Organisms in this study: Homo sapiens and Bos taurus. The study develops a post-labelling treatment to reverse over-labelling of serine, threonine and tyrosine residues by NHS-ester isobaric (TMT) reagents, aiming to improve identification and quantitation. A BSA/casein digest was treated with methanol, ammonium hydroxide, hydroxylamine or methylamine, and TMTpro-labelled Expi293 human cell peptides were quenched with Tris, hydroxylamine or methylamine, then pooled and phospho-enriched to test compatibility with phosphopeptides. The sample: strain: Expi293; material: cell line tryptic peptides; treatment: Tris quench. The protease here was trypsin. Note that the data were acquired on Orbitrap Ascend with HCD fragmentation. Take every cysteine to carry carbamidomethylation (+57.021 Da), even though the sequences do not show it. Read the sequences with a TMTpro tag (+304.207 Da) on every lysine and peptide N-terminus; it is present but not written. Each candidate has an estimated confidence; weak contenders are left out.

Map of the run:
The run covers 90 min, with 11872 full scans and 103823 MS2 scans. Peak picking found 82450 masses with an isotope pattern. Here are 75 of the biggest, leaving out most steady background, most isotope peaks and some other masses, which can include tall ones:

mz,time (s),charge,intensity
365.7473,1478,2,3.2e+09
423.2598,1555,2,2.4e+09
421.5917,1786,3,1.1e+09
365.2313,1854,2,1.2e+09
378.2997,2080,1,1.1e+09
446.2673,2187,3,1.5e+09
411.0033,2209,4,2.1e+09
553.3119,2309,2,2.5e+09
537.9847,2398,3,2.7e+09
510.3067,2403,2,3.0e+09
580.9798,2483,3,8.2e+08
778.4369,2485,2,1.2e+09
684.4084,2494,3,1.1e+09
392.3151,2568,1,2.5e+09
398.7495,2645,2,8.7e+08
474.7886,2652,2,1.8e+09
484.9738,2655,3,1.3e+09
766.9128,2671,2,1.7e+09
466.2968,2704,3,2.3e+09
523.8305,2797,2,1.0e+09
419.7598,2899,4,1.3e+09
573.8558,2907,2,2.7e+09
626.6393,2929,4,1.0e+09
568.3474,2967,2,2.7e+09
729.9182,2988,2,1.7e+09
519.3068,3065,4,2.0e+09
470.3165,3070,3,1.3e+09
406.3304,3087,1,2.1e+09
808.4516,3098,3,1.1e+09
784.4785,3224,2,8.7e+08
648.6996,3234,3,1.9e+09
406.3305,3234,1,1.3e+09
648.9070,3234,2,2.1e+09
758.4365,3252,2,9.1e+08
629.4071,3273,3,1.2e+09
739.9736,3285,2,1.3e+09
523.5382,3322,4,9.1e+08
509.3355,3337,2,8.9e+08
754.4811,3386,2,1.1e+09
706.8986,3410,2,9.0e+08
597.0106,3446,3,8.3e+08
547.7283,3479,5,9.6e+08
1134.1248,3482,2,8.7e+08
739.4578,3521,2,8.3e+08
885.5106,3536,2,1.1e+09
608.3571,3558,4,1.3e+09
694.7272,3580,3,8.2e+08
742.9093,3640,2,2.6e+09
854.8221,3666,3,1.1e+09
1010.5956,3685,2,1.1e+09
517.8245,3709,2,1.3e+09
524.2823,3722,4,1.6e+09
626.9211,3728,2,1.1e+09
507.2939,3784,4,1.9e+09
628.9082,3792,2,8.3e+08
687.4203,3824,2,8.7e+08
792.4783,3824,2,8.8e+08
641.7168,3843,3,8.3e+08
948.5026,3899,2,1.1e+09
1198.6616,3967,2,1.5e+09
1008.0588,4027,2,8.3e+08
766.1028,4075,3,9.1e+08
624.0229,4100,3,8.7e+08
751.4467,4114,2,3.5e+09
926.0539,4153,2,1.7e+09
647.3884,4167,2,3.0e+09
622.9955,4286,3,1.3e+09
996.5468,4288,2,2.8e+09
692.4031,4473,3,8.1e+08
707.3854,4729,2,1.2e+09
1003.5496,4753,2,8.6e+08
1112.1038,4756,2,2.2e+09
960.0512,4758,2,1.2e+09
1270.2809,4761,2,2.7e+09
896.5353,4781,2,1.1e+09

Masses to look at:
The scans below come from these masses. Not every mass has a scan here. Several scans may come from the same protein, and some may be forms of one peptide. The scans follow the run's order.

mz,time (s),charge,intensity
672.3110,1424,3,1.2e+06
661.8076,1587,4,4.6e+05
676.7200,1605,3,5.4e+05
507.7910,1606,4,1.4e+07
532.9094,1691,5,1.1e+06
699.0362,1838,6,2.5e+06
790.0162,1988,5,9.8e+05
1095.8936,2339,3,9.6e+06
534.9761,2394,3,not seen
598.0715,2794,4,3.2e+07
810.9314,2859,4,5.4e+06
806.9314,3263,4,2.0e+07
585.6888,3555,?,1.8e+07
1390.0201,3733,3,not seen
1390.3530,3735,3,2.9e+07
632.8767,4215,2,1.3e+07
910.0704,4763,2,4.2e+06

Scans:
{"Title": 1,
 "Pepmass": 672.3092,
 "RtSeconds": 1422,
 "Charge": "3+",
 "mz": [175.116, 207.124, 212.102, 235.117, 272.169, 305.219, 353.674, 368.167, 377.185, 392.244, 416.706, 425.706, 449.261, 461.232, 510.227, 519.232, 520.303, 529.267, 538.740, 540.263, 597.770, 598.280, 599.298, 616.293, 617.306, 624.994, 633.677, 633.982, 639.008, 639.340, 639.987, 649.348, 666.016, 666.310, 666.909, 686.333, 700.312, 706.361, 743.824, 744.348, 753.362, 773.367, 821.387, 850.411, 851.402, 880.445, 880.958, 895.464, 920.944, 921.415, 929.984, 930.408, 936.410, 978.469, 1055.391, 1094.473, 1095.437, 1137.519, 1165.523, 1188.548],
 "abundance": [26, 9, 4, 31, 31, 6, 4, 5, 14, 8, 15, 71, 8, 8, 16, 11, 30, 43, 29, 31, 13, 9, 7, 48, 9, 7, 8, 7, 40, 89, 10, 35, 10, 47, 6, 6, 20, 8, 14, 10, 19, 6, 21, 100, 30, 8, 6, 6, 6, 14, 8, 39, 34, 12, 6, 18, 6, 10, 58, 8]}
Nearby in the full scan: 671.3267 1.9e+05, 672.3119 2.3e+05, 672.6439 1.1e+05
Likeliest peptide: SGAEGDDTGAPHSPQER (0.99)
From: HEAT repeat-containing protein 6 (HEATR6, Q6AI08)
Annotated peaks: 175.116 [y1] | 529.267 [y4] | 616.293 [y5] | 753.362 [y6] | 377.185 [y6(2+)] | 850.411 [y7] | 425.706 [y7(2+)] | 461.232 [y8(2+)] | 978.469 [y9] | 540.263 [y10(2+)] | 597.770 [y11(2+)] | 392.244 [b1] | 449.261 [b2] | 520.303 [b3] | 649.348 [b4] | 706.361 [b5] | 821.387 [b6] | 936.410 [b7] | 1094.473 [b9] | 1165.523 [b10] | 700.312 [b12(2+)] | 743.824 [b13(2+)] | 598.280 [y5-18] | 416.706 [y7-18(2+)] | 1137.519 [a10] | 666.310 [prec-18(3+)] | 207.124 [int PH-28] | 235.117 [int PH]

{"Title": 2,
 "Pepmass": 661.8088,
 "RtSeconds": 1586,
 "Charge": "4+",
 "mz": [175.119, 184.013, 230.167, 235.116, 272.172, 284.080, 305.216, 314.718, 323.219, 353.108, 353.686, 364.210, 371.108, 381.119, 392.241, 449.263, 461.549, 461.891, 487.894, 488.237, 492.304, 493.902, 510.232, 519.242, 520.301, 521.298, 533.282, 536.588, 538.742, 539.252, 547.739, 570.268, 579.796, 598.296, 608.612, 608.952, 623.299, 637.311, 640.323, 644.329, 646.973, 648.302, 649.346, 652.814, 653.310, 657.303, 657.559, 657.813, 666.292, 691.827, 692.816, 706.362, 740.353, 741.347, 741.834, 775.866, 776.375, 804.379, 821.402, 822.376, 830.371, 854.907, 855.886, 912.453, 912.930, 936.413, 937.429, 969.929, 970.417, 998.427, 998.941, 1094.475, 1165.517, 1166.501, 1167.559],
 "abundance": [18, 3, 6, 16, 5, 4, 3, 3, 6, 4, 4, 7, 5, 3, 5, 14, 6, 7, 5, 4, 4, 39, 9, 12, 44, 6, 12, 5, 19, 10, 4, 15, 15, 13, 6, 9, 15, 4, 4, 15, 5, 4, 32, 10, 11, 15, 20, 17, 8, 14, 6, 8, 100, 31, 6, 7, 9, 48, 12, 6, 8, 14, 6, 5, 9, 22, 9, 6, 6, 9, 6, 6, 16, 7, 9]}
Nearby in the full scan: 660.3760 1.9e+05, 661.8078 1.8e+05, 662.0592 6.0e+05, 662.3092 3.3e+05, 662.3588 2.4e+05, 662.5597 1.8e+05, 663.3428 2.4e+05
Against scan 1, the neutral mass is about 629.30 Da heavier. Shared peaks include scan 1's b3, b4, b5, b6, b7, b9, b10 and y1. Moved by the same mass, divided by the ion's charge: that scan's y6(2+) to 691.827 (y11(2+) here), y7(2+) to 740.353 (y12(2+) here), y8(2+) to 775.866 (y13(2+) here), y10(2+) to 854.907 (y15(2+) here).
Likeliest peptide: SGAEGDDTGAPHSPQERDQMVR (0.99)
From: HEAT repeat-containing protein 6 (HEATR6, Q6AI08)
Annotated peaks: 175.119 [y1] | 533.282 [y4] | 648.302 [y5] | 579.796 [y9(2+)] | 623.299 [y10(2+)] | 691.827 [y11(2+)] | 461.549 [y11(3+)] | 740.353 [y12(2+)] | 493.902 [y12(3+)] | 775.866 [y13(2+)] | 804.379 [y14(2+)] | 536.588 [y14(3+)] | 854.907 [y15(2+)] | 570.268 [y15(3+)] | 608.612 [y16(3+)] | 969.929 [y17(2+)] | 998.427 [y18(2+)] | 392.241 [b1] | 449.263 [b2] | 520.301 [b3] | 649.346 [b4] | 706.362 [b5] | 821.402 [b6] | 936.413 [b7] | 1094.475 [b9] | 1165.517 [b10] | 998.941 [b17(2+)] | 492.304 [a3] | 657.303 [prec-18(4+)] | 657.559 [prec-17(4+)] | 235.116 [int PH] | 608.952 [y16(3+)+i] | 657.813 [prec-17(4+)+i]

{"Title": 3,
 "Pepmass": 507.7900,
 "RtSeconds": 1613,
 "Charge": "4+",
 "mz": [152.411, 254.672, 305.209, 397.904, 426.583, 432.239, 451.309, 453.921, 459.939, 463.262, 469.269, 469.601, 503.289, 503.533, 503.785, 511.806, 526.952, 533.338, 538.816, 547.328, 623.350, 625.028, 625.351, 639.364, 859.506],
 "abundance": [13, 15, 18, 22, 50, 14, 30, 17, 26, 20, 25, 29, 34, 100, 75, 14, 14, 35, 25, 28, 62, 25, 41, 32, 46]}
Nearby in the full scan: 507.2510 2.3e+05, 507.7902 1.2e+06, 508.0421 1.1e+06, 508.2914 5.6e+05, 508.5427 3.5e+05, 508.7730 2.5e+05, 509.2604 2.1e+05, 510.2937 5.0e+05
Likeliest peptide: RPRPPNAPSQDGK (0.90)
From: Y-box-binding protein 3 (YBX3, P16989)
Annotated peaks: 451.309 [y1] | 254.672 [y2(2+)] | 503.785 [y7(2+)] | 511.806 [b6(2+)] | 547.328 [b7(2+)] | 639.364 [b9(2+)] | 426.583 [b9(3+)] | 469.269 [b10(3+)] | 538.816 [b7-17(2+)] | 503.289 [prec-18(4+)] | 503.533 [prec-17(4+)] | 469.601 [b10(3+)+i]

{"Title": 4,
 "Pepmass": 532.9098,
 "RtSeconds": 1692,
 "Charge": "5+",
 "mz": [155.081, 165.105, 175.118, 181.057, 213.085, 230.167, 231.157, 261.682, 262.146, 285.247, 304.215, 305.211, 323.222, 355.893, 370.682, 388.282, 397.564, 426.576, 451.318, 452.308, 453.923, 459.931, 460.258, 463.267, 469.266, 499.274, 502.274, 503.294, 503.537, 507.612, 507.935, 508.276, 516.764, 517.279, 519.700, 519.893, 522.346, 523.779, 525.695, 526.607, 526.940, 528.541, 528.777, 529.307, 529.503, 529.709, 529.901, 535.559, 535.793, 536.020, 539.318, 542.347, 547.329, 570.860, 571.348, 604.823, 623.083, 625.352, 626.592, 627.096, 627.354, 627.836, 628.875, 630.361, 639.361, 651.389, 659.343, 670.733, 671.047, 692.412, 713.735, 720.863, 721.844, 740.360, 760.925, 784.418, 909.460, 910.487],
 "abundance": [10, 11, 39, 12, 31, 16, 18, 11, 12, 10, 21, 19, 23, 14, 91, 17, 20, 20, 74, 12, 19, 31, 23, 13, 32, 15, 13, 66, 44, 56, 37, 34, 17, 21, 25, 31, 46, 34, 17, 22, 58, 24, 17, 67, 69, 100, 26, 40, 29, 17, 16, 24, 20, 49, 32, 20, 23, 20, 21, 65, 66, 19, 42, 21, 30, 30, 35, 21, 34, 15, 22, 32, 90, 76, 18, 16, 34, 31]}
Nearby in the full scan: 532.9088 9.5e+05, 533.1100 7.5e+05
Relative to scan 3, the neutral mass is about 632.38 Da heavier. Shared peaks include that scan's b7(2+), b9(2+), b10(3+) and y1. Shifted by that mass, divided by the ion's charge: scan 3's y2(2+) to 570.860 (y5(2+) here).
Likeliest peptide: RPRPPNAPSQDGKEAK (0.99)
From: Y-box-binding protein 3 (YBX3, P16989)
Annotated peaks: 451.318 [y1] | 261.682 [y2(2+)] | 651.389 [y3] | 542.347 [y4(2+)] | 570.860 [y5(2+)] | 692.412 [y7(2+)] | 547.329 [b7(2+)] | 639.361 [b9(2+)] | 469.266 [b10(3+)] | 760.925 [b11(2+)] | 507.612 [b11(3+)] | 670.733 [b13(3+)] | 713.735 [b14(3+)] | 503.294 [b6-17(2+)] | 630.361 [b9-18(2+)] | 529.307 [prec-18(5+)] | 529.503 [prec-17(5+)] | 305.211 [cleaved tag] | 529.709 [prec-17(5+)+i]

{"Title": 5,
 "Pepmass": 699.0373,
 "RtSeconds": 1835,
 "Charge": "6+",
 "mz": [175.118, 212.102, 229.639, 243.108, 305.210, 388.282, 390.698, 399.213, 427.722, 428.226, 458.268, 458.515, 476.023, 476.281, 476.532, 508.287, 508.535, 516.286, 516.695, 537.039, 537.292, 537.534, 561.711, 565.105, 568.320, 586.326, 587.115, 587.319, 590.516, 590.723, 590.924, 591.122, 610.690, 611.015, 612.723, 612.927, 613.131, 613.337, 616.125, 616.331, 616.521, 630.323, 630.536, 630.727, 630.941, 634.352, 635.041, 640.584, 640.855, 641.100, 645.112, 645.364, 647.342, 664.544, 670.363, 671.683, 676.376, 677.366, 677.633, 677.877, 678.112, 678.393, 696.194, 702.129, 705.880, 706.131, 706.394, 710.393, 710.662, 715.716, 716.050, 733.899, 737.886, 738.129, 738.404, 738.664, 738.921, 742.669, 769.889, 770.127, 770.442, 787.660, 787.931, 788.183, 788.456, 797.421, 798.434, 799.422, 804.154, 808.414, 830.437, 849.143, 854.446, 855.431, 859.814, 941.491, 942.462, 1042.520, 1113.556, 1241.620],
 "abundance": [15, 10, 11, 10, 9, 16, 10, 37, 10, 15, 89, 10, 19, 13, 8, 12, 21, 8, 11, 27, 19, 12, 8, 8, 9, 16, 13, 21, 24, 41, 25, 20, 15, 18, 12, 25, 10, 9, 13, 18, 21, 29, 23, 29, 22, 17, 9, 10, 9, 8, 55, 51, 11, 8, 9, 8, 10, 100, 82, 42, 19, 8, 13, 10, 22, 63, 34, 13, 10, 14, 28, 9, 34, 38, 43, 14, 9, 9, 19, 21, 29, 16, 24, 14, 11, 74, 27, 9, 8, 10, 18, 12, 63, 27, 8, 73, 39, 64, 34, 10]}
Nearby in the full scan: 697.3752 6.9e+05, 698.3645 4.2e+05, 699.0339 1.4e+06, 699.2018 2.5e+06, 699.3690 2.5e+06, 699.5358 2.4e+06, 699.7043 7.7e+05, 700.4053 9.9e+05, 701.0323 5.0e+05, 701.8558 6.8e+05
Likeliest peptide: SRGPPRPRPAPAVGEAEDKENQQATSGPNQPSVR (0.90)
From: Y-box-binding protein 3 (YBX3, P16989)
Annotated peaks: 175.118 [y1] | 458.268 [y4] | 229.639 [y4(2+)] | 586.326 [y5] | 797.421 [y7] | 399.213 [y7(2+)] | 854.446 [y8] | 427.722 [y8(2+)] | 1042.520 [y10] | 1113.556 [y11] | 1241.620 [y12] | 715.716 [b18(3+)] | 859.814 [b19(3+)] | 568.320 [y5-18] | 390.698 [y7-17(2+)] | 696.194 [prec-17(6+)] | 305.210 [cleaved tag] | 716.050 [b18(3+)+i]

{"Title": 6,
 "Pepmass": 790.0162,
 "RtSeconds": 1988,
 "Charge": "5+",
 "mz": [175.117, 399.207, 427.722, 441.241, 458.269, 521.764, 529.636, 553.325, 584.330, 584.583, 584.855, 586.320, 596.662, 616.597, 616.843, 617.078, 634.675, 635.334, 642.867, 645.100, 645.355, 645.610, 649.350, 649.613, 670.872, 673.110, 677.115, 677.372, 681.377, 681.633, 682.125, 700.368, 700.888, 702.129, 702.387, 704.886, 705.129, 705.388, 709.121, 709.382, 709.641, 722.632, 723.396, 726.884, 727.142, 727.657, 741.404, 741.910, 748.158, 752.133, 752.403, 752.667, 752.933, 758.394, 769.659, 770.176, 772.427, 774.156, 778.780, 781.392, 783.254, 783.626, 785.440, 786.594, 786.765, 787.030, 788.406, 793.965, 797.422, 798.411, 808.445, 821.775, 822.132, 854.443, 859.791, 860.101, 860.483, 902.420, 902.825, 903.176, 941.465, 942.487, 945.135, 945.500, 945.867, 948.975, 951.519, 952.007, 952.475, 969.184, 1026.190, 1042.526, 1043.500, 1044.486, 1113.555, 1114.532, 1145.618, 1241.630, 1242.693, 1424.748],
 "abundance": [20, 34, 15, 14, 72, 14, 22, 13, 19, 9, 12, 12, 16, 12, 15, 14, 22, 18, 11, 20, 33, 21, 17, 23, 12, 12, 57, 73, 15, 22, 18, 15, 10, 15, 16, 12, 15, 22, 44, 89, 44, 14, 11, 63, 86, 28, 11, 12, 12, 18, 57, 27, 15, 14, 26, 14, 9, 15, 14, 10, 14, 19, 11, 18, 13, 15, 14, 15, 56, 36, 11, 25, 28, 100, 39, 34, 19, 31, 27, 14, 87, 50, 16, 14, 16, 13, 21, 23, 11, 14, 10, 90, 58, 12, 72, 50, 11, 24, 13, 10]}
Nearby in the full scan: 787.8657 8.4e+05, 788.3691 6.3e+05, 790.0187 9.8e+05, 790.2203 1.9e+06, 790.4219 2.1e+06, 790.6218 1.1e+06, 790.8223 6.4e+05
Compared with scan 5, the neutral mass is about 243.14 Da lighter. Recurring here: that scan's y5, y7, y7(2+), y8, y8(2+), y10, y11 and y12. Shifted by that mass, divided by the ion's charge: scan 5's b18(3+) to 634.675 (b16(3+) here), b19(3+) to 778.780 (b17(3+) here).
Likeliest peptide: GPPRPRPAPAVGEAEDKENQQATSGPNQPSVR (0.99)
From: Y-box-binding protein 3 (YBX3, P16989)
Annotated peaks: 175.117 [y1] | 458.269 [y4] | 586.320 [y5] | 700.368 [y6] | 797.422 [y7] | 399.207 [y7(2+)] | 854.443 [y8] | 427.722 [y8(2+)] | 941.465 [y9] | 1042.526 [y10] | 521.764 [y10(2+)] | 1113.555 [y11] | 1241.630 [y12] | 793.965 [b13(2+)] | 529.636 [b13(3+)] | 553.325 [b14(3+)] | 951.519 [b16(2+)] | 634.675 [b16(3+)] | 778.780 [b17(3+)] | 821.775 [b18(3+)] | 859.791 [b19(3+)] | 441.241 [y4-17] | 642.867 [b10-17(2+)] | 785.440 [b13-17(2+)] | 942.487 [b16-18(2+)] | 677.372 [int EDK]

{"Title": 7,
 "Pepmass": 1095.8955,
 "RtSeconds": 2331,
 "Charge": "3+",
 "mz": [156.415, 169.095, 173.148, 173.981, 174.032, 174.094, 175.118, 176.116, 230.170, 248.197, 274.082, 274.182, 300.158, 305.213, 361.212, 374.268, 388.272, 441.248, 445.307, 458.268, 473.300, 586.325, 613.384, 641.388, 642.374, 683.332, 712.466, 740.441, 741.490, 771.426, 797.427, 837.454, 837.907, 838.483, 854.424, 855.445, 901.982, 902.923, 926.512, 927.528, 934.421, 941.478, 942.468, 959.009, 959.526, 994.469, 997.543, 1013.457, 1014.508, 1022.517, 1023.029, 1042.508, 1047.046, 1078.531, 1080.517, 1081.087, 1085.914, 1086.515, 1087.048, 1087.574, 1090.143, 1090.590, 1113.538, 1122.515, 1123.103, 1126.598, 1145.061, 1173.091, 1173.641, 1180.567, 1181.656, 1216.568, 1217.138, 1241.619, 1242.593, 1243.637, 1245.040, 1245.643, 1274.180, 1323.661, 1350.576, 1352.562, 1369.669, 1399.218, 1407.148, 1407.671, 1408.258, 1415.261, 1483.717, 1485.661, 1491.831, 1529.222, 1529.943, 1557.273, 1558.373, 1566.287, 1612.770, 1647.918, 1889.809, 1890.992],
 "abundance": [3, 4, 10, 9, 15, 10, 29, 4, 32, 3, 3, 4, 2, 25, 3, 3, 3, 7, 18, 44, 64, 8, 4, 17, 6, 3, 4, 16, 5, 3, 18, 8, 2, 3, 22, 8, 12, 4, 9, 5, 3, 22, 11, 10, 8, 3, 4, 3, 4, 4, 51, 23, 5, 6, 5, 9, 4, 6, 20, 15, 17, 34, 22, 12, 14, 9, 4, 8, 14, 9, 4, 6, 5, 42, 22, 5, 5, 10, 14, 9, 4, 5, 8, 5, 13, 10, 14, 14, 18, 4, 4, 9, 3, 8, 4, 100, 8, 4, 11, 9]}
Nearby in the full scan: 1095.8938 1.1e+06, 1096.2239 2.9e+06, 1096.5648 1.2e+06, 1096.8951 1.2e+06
Compared with scan 6, the neutral mass is about 660.38 Da lighter. Shared peaks include scan 6's y1, y4, y5, y7, y9, y10 and y11.
Likeliest peptide: PAPAVGEAEDKENQQATSGPNQPSVR (0.99)
From: Y-box-binding protein 3 (YBX3, P16989)
Annotated peaks: 175.118 [y1] | 274.182 [y2] | 361.212 [y3] | 458.268 [y4] | 586.325 [y5] | 797.427 [y7] | 941.478 [y9] | 1042.508 [y10] | 1113.538 [y11] | 1369.669 [y13] | 1483.717 [y14] | 1612.770 [y15] | 1145.061 [y18(2+)] | 1180.567 [y19(2+)] | 473.300 [b2] | 641.388 [b4] | 926.512 [b7] | 997.543 [b8] | 1126.598 [b9] | 1241.619 [b10] | 837.454 [b11(2+)] | 901.982 [b12(2+)] | 959.009 [b13(2+)] | 1023.029 [b14(2+)] | 1087.048 [b15(2+)] | 1173.091 [b17(2+)] | 441.248 [y4-17] | 683.332 [y6-17] | 1014.508 [y16-17(2+)] | 1078.531 [b15-17(2+)] | 374.268 [a1] | 445.307 [a2] | 305.213 [cleaved tag]

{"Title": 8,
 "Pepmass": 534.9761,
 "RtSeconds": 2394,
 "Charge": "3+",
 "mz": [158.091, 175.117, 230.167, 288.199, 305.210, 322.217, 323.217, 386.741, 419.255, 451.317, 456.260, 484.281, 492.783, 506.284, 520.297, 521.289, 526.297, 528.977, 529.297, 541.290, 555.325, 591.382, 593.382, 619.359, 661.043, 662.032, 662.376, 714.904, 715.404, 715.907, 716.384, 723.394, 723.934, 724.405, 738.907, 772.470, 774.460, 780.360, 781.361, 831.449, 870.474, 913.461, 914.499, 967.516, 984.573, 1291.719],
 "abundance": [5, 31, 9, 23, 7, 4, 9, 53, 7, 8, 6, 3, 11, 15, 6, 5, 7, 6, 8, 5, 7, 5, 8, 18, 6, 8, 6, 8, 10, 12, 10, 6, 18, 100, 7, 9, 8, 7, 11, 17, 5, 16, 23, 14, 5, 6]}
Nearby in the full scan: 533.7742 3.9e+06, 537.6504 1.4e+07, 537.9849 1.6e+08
Likeliest peptide: NSLPDTVQIRR (0.99)
From: Eukaryotic translation initiation factor 6 (EIF6, P56537)
Annotated peaks: 175.117 [y1] | 772.470 [y6] | 386.741 [y6(2+)] | 492.783 [y8(2+)] | 419.255 [b1] | 506.284 [b2] | 619.359 [b3] | 831.449 [b5] | 714.904 [b10(2+)] | 158.091 [y1-17] | 555.325 [y4-17] | 870.474 [y7-17] | 967.516 [y8-17] | 914.499 [b6-18] | 591.382 [a3] | 528.977 [prec-18(3+)] | 529.297 [prec-17(3+)] | 305.210 [cleaved tag] | 715.404 [b10(2+)+i] | 715.907 [b10(2+)+2i]

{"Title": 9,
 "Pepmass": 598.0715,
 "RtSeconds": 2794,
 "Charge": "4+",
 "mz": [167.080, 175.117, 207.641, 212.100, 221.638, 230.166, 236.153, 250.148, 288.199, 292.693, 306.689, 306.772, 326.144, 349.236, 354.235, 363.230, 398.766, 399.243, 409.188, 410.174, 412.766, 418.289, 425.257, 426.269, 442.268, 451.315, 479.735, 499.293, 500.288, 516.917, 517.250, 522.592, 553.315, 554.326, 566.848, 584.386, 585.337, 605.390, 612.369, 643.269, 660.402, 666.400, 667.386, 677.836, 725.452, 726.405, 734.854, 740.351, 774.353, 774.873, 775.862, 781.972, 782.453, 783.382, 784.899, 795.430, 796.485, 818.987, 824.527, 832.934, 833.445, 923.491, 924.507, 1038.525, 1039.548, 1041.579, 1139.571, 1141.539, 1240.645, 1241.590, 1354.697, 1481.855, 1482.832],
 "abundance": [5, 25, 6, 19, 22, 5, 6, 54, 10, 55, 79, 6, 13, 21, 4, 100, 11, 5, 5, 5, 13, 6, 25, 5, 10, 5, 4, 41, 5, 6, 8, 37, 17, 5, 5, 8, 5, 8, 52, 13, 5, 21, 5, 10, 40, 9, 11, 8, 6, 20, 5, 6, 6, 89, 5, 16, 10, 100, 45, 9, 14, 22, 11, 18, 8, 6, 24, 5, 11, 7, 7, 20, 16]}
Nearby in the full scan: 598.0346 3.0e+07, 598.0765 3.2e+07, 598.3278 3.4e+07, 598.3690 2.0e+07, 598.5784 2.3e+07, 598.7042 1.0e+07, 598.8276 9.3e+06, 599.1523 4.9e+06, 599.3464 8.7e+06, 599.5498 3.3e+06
Likeliest peptide: HGLLVPNNTTDQELQHIR (0.99)
From: Eukaryotic translation initiation factor 6 (EIF6, P56537)
Annotated peaks: 175.117 [y1] | 288.199 [y2] | 425.257 [y3] | 553.315 [y4] | 666.400 [y5] | 795.430 [y6] | 923.491 [y7] | 1038.525 [y8] | 1139.571 [y9] | 677.836 [y11(2+)] | 734.854 [y12(2+)] | 783.382 [y13(2+)] | 522.592 [y13(3+)] | 442.268 [b1] | 221.638 [b1(2+)] | 499.293 [b2] | 250.148 [b2(2+)] | 612.369 [b3] | 306.689 [b3(2+)] | 725.452 [b4] | 363.230 [b4(2+)] | 824.527 [b5] | 412.766 [b5(2+)] | 774.873 [y13-17(2+)] | 354.235 [b4-18(2+)] | 667.386 [b10-18(2+)] | 584.386 [a3] | 212.100 [int PN] | 326.144 [int PNN]

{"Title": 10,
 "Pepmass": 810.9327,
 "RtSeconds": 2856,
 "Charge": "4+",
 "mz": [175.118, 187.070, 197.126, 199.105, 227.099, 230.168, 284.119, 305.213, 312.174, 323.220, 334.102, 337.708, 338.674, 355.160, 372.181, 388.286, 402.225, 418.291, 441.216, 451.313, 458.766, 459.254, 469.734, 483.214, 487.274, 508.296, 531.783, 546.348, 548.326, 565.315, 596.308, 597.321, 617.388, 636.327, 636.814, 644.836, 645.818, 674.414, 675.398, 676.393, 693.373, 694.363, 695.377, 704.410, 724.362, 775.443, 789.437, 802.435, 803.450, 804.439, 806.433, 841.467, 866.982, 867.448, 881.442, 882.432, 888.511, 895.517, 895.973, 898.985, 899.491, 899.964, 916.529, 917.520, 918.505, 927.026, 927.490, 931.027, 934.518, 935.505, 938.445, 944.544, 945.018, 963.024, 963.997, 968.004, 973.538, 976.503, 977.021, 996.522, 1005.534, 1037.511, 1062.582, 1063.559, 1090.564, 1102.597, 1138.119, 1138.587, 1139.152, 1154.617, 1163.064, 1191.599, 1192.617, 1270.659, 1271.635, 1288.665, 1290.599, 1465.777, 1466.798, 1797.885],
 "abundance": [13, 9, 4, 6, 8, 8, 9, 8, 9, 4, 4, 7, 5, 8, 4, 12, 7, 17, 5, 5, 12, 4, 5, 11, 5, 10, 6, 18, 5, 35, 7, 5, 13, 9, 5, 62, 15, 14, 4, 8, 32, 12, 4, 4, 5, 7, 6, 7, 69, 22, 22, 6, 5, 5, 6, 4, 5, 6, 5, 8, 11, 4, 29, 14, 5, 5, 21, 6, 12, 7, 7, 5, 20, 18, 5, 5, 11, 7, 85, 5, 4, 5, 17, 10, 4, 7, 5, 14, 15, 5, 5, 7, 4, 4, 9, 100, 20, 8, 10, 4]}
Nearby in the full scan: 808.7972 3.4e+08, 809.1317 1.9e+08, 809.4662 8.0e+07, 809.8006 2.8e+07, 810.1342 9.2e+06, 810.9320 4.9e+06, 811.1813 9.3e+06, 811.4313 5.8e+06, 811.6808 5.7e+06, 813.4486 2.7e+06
Likeliest peptide: IQAGEIGEM(+15.99)KDGVPEGAQLQGPVHR (0.99)
From: Y-box-binding protein 3 (YBX3, P16989)
Annotated peaks: 175.118 [y1] | 312.174 [y2] | 508.296 [y4] | 565.315 [y5] | 693.373 [y6] | 934.518 [y8] | 1005.534 [y9] | 1062.582 [y10] | 531.783 [y10(2+)] | 1191.599 [y11] | 596.308 [y11(2+)] | 1288.665 [y12] | 644.836 [y12(2+)] | 694.363 [y13(2+)] | 418.291 [b1] | 546.348 [b2] | 617.388 [b3] | 674.414 [b4] | 803.450 [b5] | 916.529 [b6] | 973.538 [b7] | 1102.597 [b8] | 841.467 [b10(2+)] | 898.985 [b11(2+)] | 927.490 [b12(2+)] | 977.021 [b13(2+)] | 338.674 [y6-17(2+)] | 789.437 [y7-17] | 459.254 [y8-17(2+)] | 1270.659 [y12-18] | 1271.635 [y12-17] | 636.327 [y12-17(2+)] | 899.491 [b6-17] | 968.004 [b13-18(2+)] | 806.433 [prec-18(4+)] | 187.070 [int GE] | 197.126 [int VP] | 199.105 [int PE-28] | 227.099 [int PE] | 284.119 [int PEG] | 334.102 [int GEM(+15.99)] | 355.160 [int PEGA] | 483.214 [int PEGAQ] | 305.213 [cleaved tag]

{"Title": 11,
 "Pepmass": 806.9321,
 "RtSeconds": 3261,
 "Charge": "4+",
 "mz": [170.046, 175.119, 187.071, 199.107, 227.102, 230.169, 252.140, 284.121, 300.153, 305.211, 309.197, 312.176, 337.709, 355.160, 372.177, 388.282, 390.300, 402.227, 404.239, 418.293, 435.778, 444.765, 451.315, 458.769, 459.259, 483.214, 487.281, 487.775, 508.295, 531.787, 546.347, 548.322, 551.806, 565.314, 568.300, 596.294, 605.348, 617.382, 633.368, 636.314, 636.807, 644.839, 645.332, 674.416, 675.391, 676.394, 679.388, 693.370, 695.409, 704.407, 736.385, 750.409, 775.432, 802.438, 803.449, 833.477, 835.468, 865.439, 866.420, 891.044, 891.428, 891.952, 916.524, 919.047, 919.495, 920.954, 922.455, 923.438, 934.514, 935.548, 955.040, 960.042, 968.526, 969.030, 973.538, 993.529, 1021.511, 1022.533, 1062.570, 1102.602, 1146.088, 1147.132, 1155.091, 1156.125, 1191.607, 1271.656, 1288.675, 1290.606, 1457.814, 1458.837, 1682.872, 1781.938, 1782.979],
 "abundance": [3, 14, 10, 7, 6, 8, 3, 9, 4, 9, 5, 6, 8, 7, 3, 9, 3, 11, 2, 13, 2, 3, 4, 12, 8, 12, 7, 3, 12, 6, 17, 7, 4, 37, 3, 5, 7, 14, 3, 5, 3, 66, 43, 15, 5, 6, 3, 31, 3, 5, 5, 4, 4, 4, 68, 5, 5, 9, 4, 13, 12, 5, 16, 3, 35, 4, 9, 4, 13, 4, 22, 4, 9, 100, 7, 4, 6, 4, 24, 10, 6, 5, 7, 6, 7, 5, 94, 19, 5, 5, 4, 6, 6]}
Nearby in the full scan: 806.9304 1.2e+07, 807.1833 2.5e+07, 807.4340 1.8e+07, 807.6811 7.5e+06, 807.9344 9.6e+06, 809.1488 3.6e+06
Relative to scan 10, the neutral mass is about 16.00 Da lighter. Recurring here: that scan's y5, y6, y8, y10, y10(2+), y11, y12 and y12(2+). Shifted by that mass, divided by the ion's charge: scan 10's b10(2+) to 833.477, b12(2+) to 919.495, b13(2+) to 969.030.
Likeliest peptide: IQAGEIGEMKDGVPEGAQLQGPVHR (0.99)
From: Y-box-binding protein 3 (YBX3, P16989)
Annotated peaks: 175.119 [y1] | 312.176 [y2] | 508.295 [y4] | 565.314 [y5] | 693.370 [y6] | 934.514 [y8] | 1062.570 [y10] | 531.787 [y10(2+)] | 1191.607 [y11] | 1288.675 [y12] | 644.839 [y12(2+)] | 1155.091 [y19(2+)] | 418.293 [b1] | 546.347 [b2] | 617.382 [b3] | 674.416 [b4] | 803.449 [b5] | 916.524 [b6] | 973.538 [b7] | 1102.602 [b8] | 833.477 [b10(2+)] | 919.495 [b12(2+)] | 969.030 [b13(2+)] | 459.259 [y8-17(2+)] | 1271.656 [y12-17] | 636.314 [y12-17(2+)] | 1146.088 [y19-18(2+)] | 960.042 [b13-18(2+)] | 390.300 [a1] | 802.438 [prec-18(4+)] | 187.071 [int GE] | 199.107 [int PE-28] | 227.102 [int PE] | 284.121 [int PEG] | 300.153 [int GEI] | 355.160 [int PEGA] | 483.214 [int PEGAQ] | 750.409 [int GEMK] | 305.211 [cleaved tag]

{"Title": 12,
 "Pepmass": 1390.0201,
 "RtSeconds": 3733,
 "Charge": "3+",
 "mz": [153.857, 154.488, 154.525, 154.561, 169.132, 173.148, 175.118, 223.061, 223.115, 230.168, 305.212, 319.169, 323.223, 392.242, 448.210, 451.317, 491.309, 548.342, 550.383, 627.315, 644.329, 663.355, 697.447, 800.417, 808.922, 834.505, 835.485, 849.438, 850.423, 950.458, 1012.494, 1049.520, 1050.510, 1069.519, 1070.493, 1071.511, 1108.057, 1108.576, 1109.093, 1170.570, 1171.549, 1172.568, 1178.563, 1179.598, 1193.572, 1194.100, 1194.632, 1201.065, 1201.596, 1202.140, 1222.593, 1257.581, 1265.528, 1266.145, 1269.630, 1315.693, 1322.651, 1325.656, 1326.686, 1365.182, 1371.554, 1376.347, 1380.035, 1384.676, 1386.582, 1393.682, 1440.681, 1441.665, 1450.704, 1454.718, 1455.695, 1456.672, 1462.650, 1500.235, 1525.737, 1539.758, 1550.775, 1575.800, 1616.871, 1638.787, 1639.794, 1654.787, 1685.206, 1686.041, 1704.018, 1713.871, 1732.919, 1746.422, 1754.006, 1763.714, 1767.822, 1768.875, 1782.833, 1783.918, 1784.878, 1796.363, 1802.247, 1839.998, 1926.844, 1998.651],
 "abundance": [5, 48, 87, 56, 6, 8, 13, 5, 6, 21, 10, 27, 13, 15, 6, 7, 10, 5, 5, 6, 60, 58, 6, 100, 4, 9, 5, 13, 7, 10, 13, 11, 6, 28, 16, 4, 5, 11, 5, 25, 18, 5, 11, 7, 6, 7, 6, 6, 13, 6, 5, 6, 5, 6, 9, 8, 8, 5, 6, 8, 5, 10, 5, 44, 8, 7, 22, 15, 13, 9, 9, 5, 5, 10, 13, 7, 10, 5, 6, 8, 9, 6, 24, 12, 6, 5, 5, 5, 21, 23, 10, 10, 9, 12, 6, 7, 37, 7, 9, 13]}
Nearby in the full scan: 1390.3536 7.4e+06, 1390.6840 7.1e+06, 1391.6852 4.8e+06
Likeliest peptide: SVGDGETVEFDVVEGEKGAEAANVTGPDGVPVEGSR (0.99)
From: Y-box-binding protein 3 (YBX3, P16989)
Annotated peaks: 175.118 [y1] | 319.169 [y3] | 448.210 [y4] | 644.329 [y6] | 800.417 [y8] | 1012.494 [y10] | 1069.519 [y11] | 1170.570 [y12] | 1269.630 [y13] | 1454.718 [y15] | 1525.737 [y16] | 1654.787 [y17] | 1782.833 [y19] | 1108.057 [y20(2+)] | 392.242 [b1] | 491.309 [b2] | 548.342 [b3] | 663.355 [b4] | 849.438 [b6] | 950.458 [b7] | 1049.520 [b8] | 1178.563 [b9] | 1325.656 [b10] | 1440.681 [b11] | 1539.758 [b12] | 1638.787 [b13] | 1767.822 [b14] | 627.315 [y6-17] | 1384.676 [b22-17(2+)] | 305.212 [cleaved tag] | 1639.794 [b13+i]

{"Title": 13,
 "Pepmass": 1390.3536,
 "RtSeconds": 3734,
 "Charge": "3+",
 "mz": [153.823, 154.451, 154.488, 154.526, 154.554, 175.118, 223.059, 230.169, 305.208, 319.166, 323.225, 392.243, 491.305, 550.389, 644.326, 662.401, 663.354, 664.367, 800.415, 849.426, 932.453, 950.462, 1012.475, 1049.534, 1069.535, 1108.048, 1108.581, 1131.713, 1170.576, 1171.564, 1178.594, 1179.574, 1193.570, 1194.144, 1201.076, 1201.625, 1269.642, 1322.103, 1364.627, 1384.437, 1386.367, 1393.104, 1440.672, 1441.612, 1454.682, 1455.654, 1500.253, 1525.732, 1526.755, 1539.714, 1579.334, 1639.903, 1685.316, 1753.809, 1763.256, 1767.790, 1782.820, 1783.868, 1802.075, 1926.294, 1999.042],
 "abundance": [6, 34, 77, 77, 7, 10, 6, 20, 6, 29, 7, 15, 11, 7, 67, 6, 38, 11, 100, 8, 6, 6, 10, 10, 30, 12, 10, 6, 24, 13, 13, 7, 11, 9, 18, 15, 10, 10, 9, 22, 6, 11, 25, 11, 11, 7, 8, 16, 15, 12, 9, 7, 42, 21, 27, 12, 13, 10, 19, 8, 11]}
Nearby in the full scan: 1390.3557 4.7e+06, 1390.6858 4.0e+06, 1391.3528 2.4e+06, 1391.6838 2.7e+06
Against scan 12, the neutral mass is about 1.00 Da heavier. The peaks in common include scan 12's b11, y1, y3, y6, y8, y11, y12 and y13. Moved by the same mass, divided by the ion's charge: scan 12's y16 to 1526.755, y19 to 1783.868, y20(2+) to 1108.581.
Likeliest peptide: SVGDGETVEFDVVEGEKGAEAAN(+0.98)VTGPDGVPVEGSR (0.70); or SVGDGETVEFDVVEGEKGAEAANVTGPDGVPVEGSR via the M+1 peak (0.20)
Deamidation and a 13C precursor both add about 1 Da.
From: Y-box-binding protein 3 (YBX3, P16989)
Annotated peaks (first sequence): 175.118 [y1] | 319.166 [y3] | 644.326 [y6] | 800.415 [y8] | 1069.535 [y11] | 1170.576 [y12] | 1269.642 [y13] | 1526.755 [y16] | 1783.868 [y19] | 1108.581 [y20(2+)] | 1201.625 [y22(2+)] | 392.243 [b1] | 663.354 [b4] | 849.426 [b6] | 950.462 [b7] | 1049.534 [b8] | 1178.594 [b9] | 1440.672 [b11] | 1500.253 [b24(2+)] | 1685.316 [b28(2+)] | 932.453 [b7-18]

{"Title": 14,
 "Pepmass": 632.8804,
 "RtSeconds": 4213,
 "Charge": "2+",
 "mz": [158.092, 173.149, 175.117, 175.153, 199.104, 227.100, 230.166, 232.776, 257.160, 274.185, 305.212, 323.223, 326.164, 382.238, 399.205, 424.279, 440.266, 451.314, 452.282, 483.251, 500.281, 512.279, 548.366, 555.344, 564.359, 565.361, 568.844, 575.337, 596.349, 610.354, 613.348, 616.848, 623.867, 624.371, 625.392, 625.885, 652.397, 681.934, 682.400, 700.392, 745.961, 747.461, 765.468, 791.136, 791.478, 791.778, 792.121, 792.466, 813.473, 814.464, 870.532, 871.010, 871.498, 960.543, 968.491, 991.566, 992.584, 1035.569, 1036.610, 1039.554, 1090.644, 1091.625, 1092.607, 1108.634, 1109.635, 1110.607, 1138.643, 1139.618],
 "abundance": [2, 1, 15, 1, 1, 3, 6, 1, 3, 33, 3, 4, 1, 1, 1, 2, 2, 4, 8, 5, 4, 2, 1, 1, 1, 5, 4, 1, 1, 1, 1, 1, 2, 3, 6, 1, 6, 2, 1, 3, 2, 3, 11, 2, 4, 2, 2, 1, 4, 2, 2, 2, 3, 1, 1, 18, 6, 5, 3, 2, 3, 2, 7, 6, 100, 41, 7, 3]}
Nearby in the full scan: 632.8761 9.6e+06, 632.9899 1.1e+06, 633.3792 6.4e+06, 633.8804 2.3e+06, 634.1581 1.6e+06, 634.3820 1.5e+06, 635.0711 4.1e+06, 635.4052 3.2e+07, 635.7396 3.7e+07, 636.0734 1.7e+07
Likeliest peptide: FLSLPEVR (0.99)
From: Probable serine carboxypeptidase CPVL (CPVL, Q9H3G5)
Annotated peaks: 175.117 [y1] | 274.185 [y2] | 500.281 [y4] | 700.392 [y6] | 813.473 [y7] | 452.282 [b1] | 565.361 [b2] | 652.397 [b3] | 765.468 [b4] | 991.566 [b6] | 1090.644 [b7] | 158.092 [y1-17] | 257.160 [y2-17] | 483.251 [y4-17] | 747.461 [b4-18] | 424.279 [a1] | 623.867 [prec-18(2+)] | 624.371 [prec-17(2+)] | 305.212 [cleaved tag]

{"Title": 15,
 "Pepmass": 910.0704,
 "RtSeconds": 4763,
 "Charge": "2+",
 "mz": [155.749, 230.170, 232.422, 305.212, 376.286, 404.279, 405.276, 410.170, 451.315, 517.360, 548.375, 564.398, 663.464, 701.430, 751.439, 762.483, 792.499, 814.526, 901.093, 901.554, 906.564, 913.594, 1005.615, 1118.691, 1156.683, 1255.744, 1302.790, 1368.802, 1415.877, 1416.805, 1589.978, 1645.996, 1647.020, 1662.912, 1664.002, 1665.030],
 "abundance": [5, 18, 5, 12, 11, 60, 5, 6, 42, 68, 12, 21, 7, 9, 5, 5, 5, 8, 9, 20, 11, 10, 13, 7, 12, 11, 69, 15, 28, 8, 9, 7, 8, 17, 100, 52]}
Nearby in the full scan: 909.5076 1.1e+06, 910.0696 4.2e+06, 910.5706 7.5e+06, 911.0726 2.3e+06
Likeliest peptide: VLPSIVNEVLK (0.99)
From: Prohibitin-2 (PHB2, Q99623)
Annotated peaks: 451.315 [y1] | 564.398 [y2] | 663.464 [y3] | 792.499 [y4] | 1005.615 [y6] | 1118.691 [y7] | 1302.790 [y9] | 404.279 [b1] | 517.360 [b2] | 814.526 [b5] | 913.594 [b6] | 1156.683 [b8] | 1255.744 [b9] | 376.286 [a1] | 901.554 [prec-17(2+)] | 305.212 [cleaved tag]

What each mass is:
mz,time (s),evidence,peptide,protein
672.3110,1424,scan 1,SGAEGDDTGAPHSPQER,HEATR6
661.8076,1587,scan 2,SGAEGDDTGAPHSPQERDQMVR,HEATR6
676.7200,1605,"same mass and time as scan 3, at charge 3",RPRPPNAPSQDGK,YBX3
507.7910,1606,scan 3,RPRPPNAPSQDGK,YBX3
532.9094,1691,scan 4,RPRPPNAPSQDGKEAK,YBX3
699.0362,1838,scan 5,SRGPPRPRPAPAVGEAEDKENQQATSGPNQPSVR,YBX3
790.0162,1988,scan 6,GPPRPRPAPAVGEAEDKENQQATSGPNQPSVR,YBX3
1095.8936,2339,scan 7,PAPAVGEAEDKENQQATSGPNQPSVR,YBX3
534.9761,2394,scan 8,NSLPDTVQIRR,EIF6
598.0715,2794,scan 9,HGLLVPNNTTDQELQHIR,EIF6
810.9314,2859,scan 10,IQAGEIGEM(+15.99)KDGVPEGAQLQGPVHR,YBX3
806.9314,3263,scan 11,IQAGEIGEMKDGVPEGAQLQGPVHR,YBX3
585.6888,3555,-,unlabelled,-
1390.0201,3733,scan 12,SVGDGETVEFDVVEGEKGAEAANVTGPDGVPVEGSR,YBX3
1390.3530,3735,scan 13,SVGDGETVEFDVVEGEKGAEAAN(+0.98)VTGPDGVPVEGSR (uncertain),YBX3
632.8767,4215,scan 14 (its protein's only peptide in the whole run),FLSLPEVR,CPVL (rests on one peptide)
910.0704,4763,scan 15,VLPSIVNEVLK,PHB2

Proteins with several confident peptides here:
- Scans 1 and 2: 2 peptides of HEAT repeat-containing protein 6 (HEATR6, Q6AI08). These scans cover residues 1112-1133 of its 1181 residues.
- Scans 3, 4, 5, 6, 7, 10, 11, 12 and 13: 7 peptides of Y-box-binding protein 3 (YBX3, P16989). These scans cover residues 134-169, 259-283, 293-326 and 338-353 of its 372 residues.
- Scans 8 and 9: 2 peptides of Eukaryotic translation initiation factor 6 (EIF6, P56537). These scans cover residues 68-96 of its 245 residues.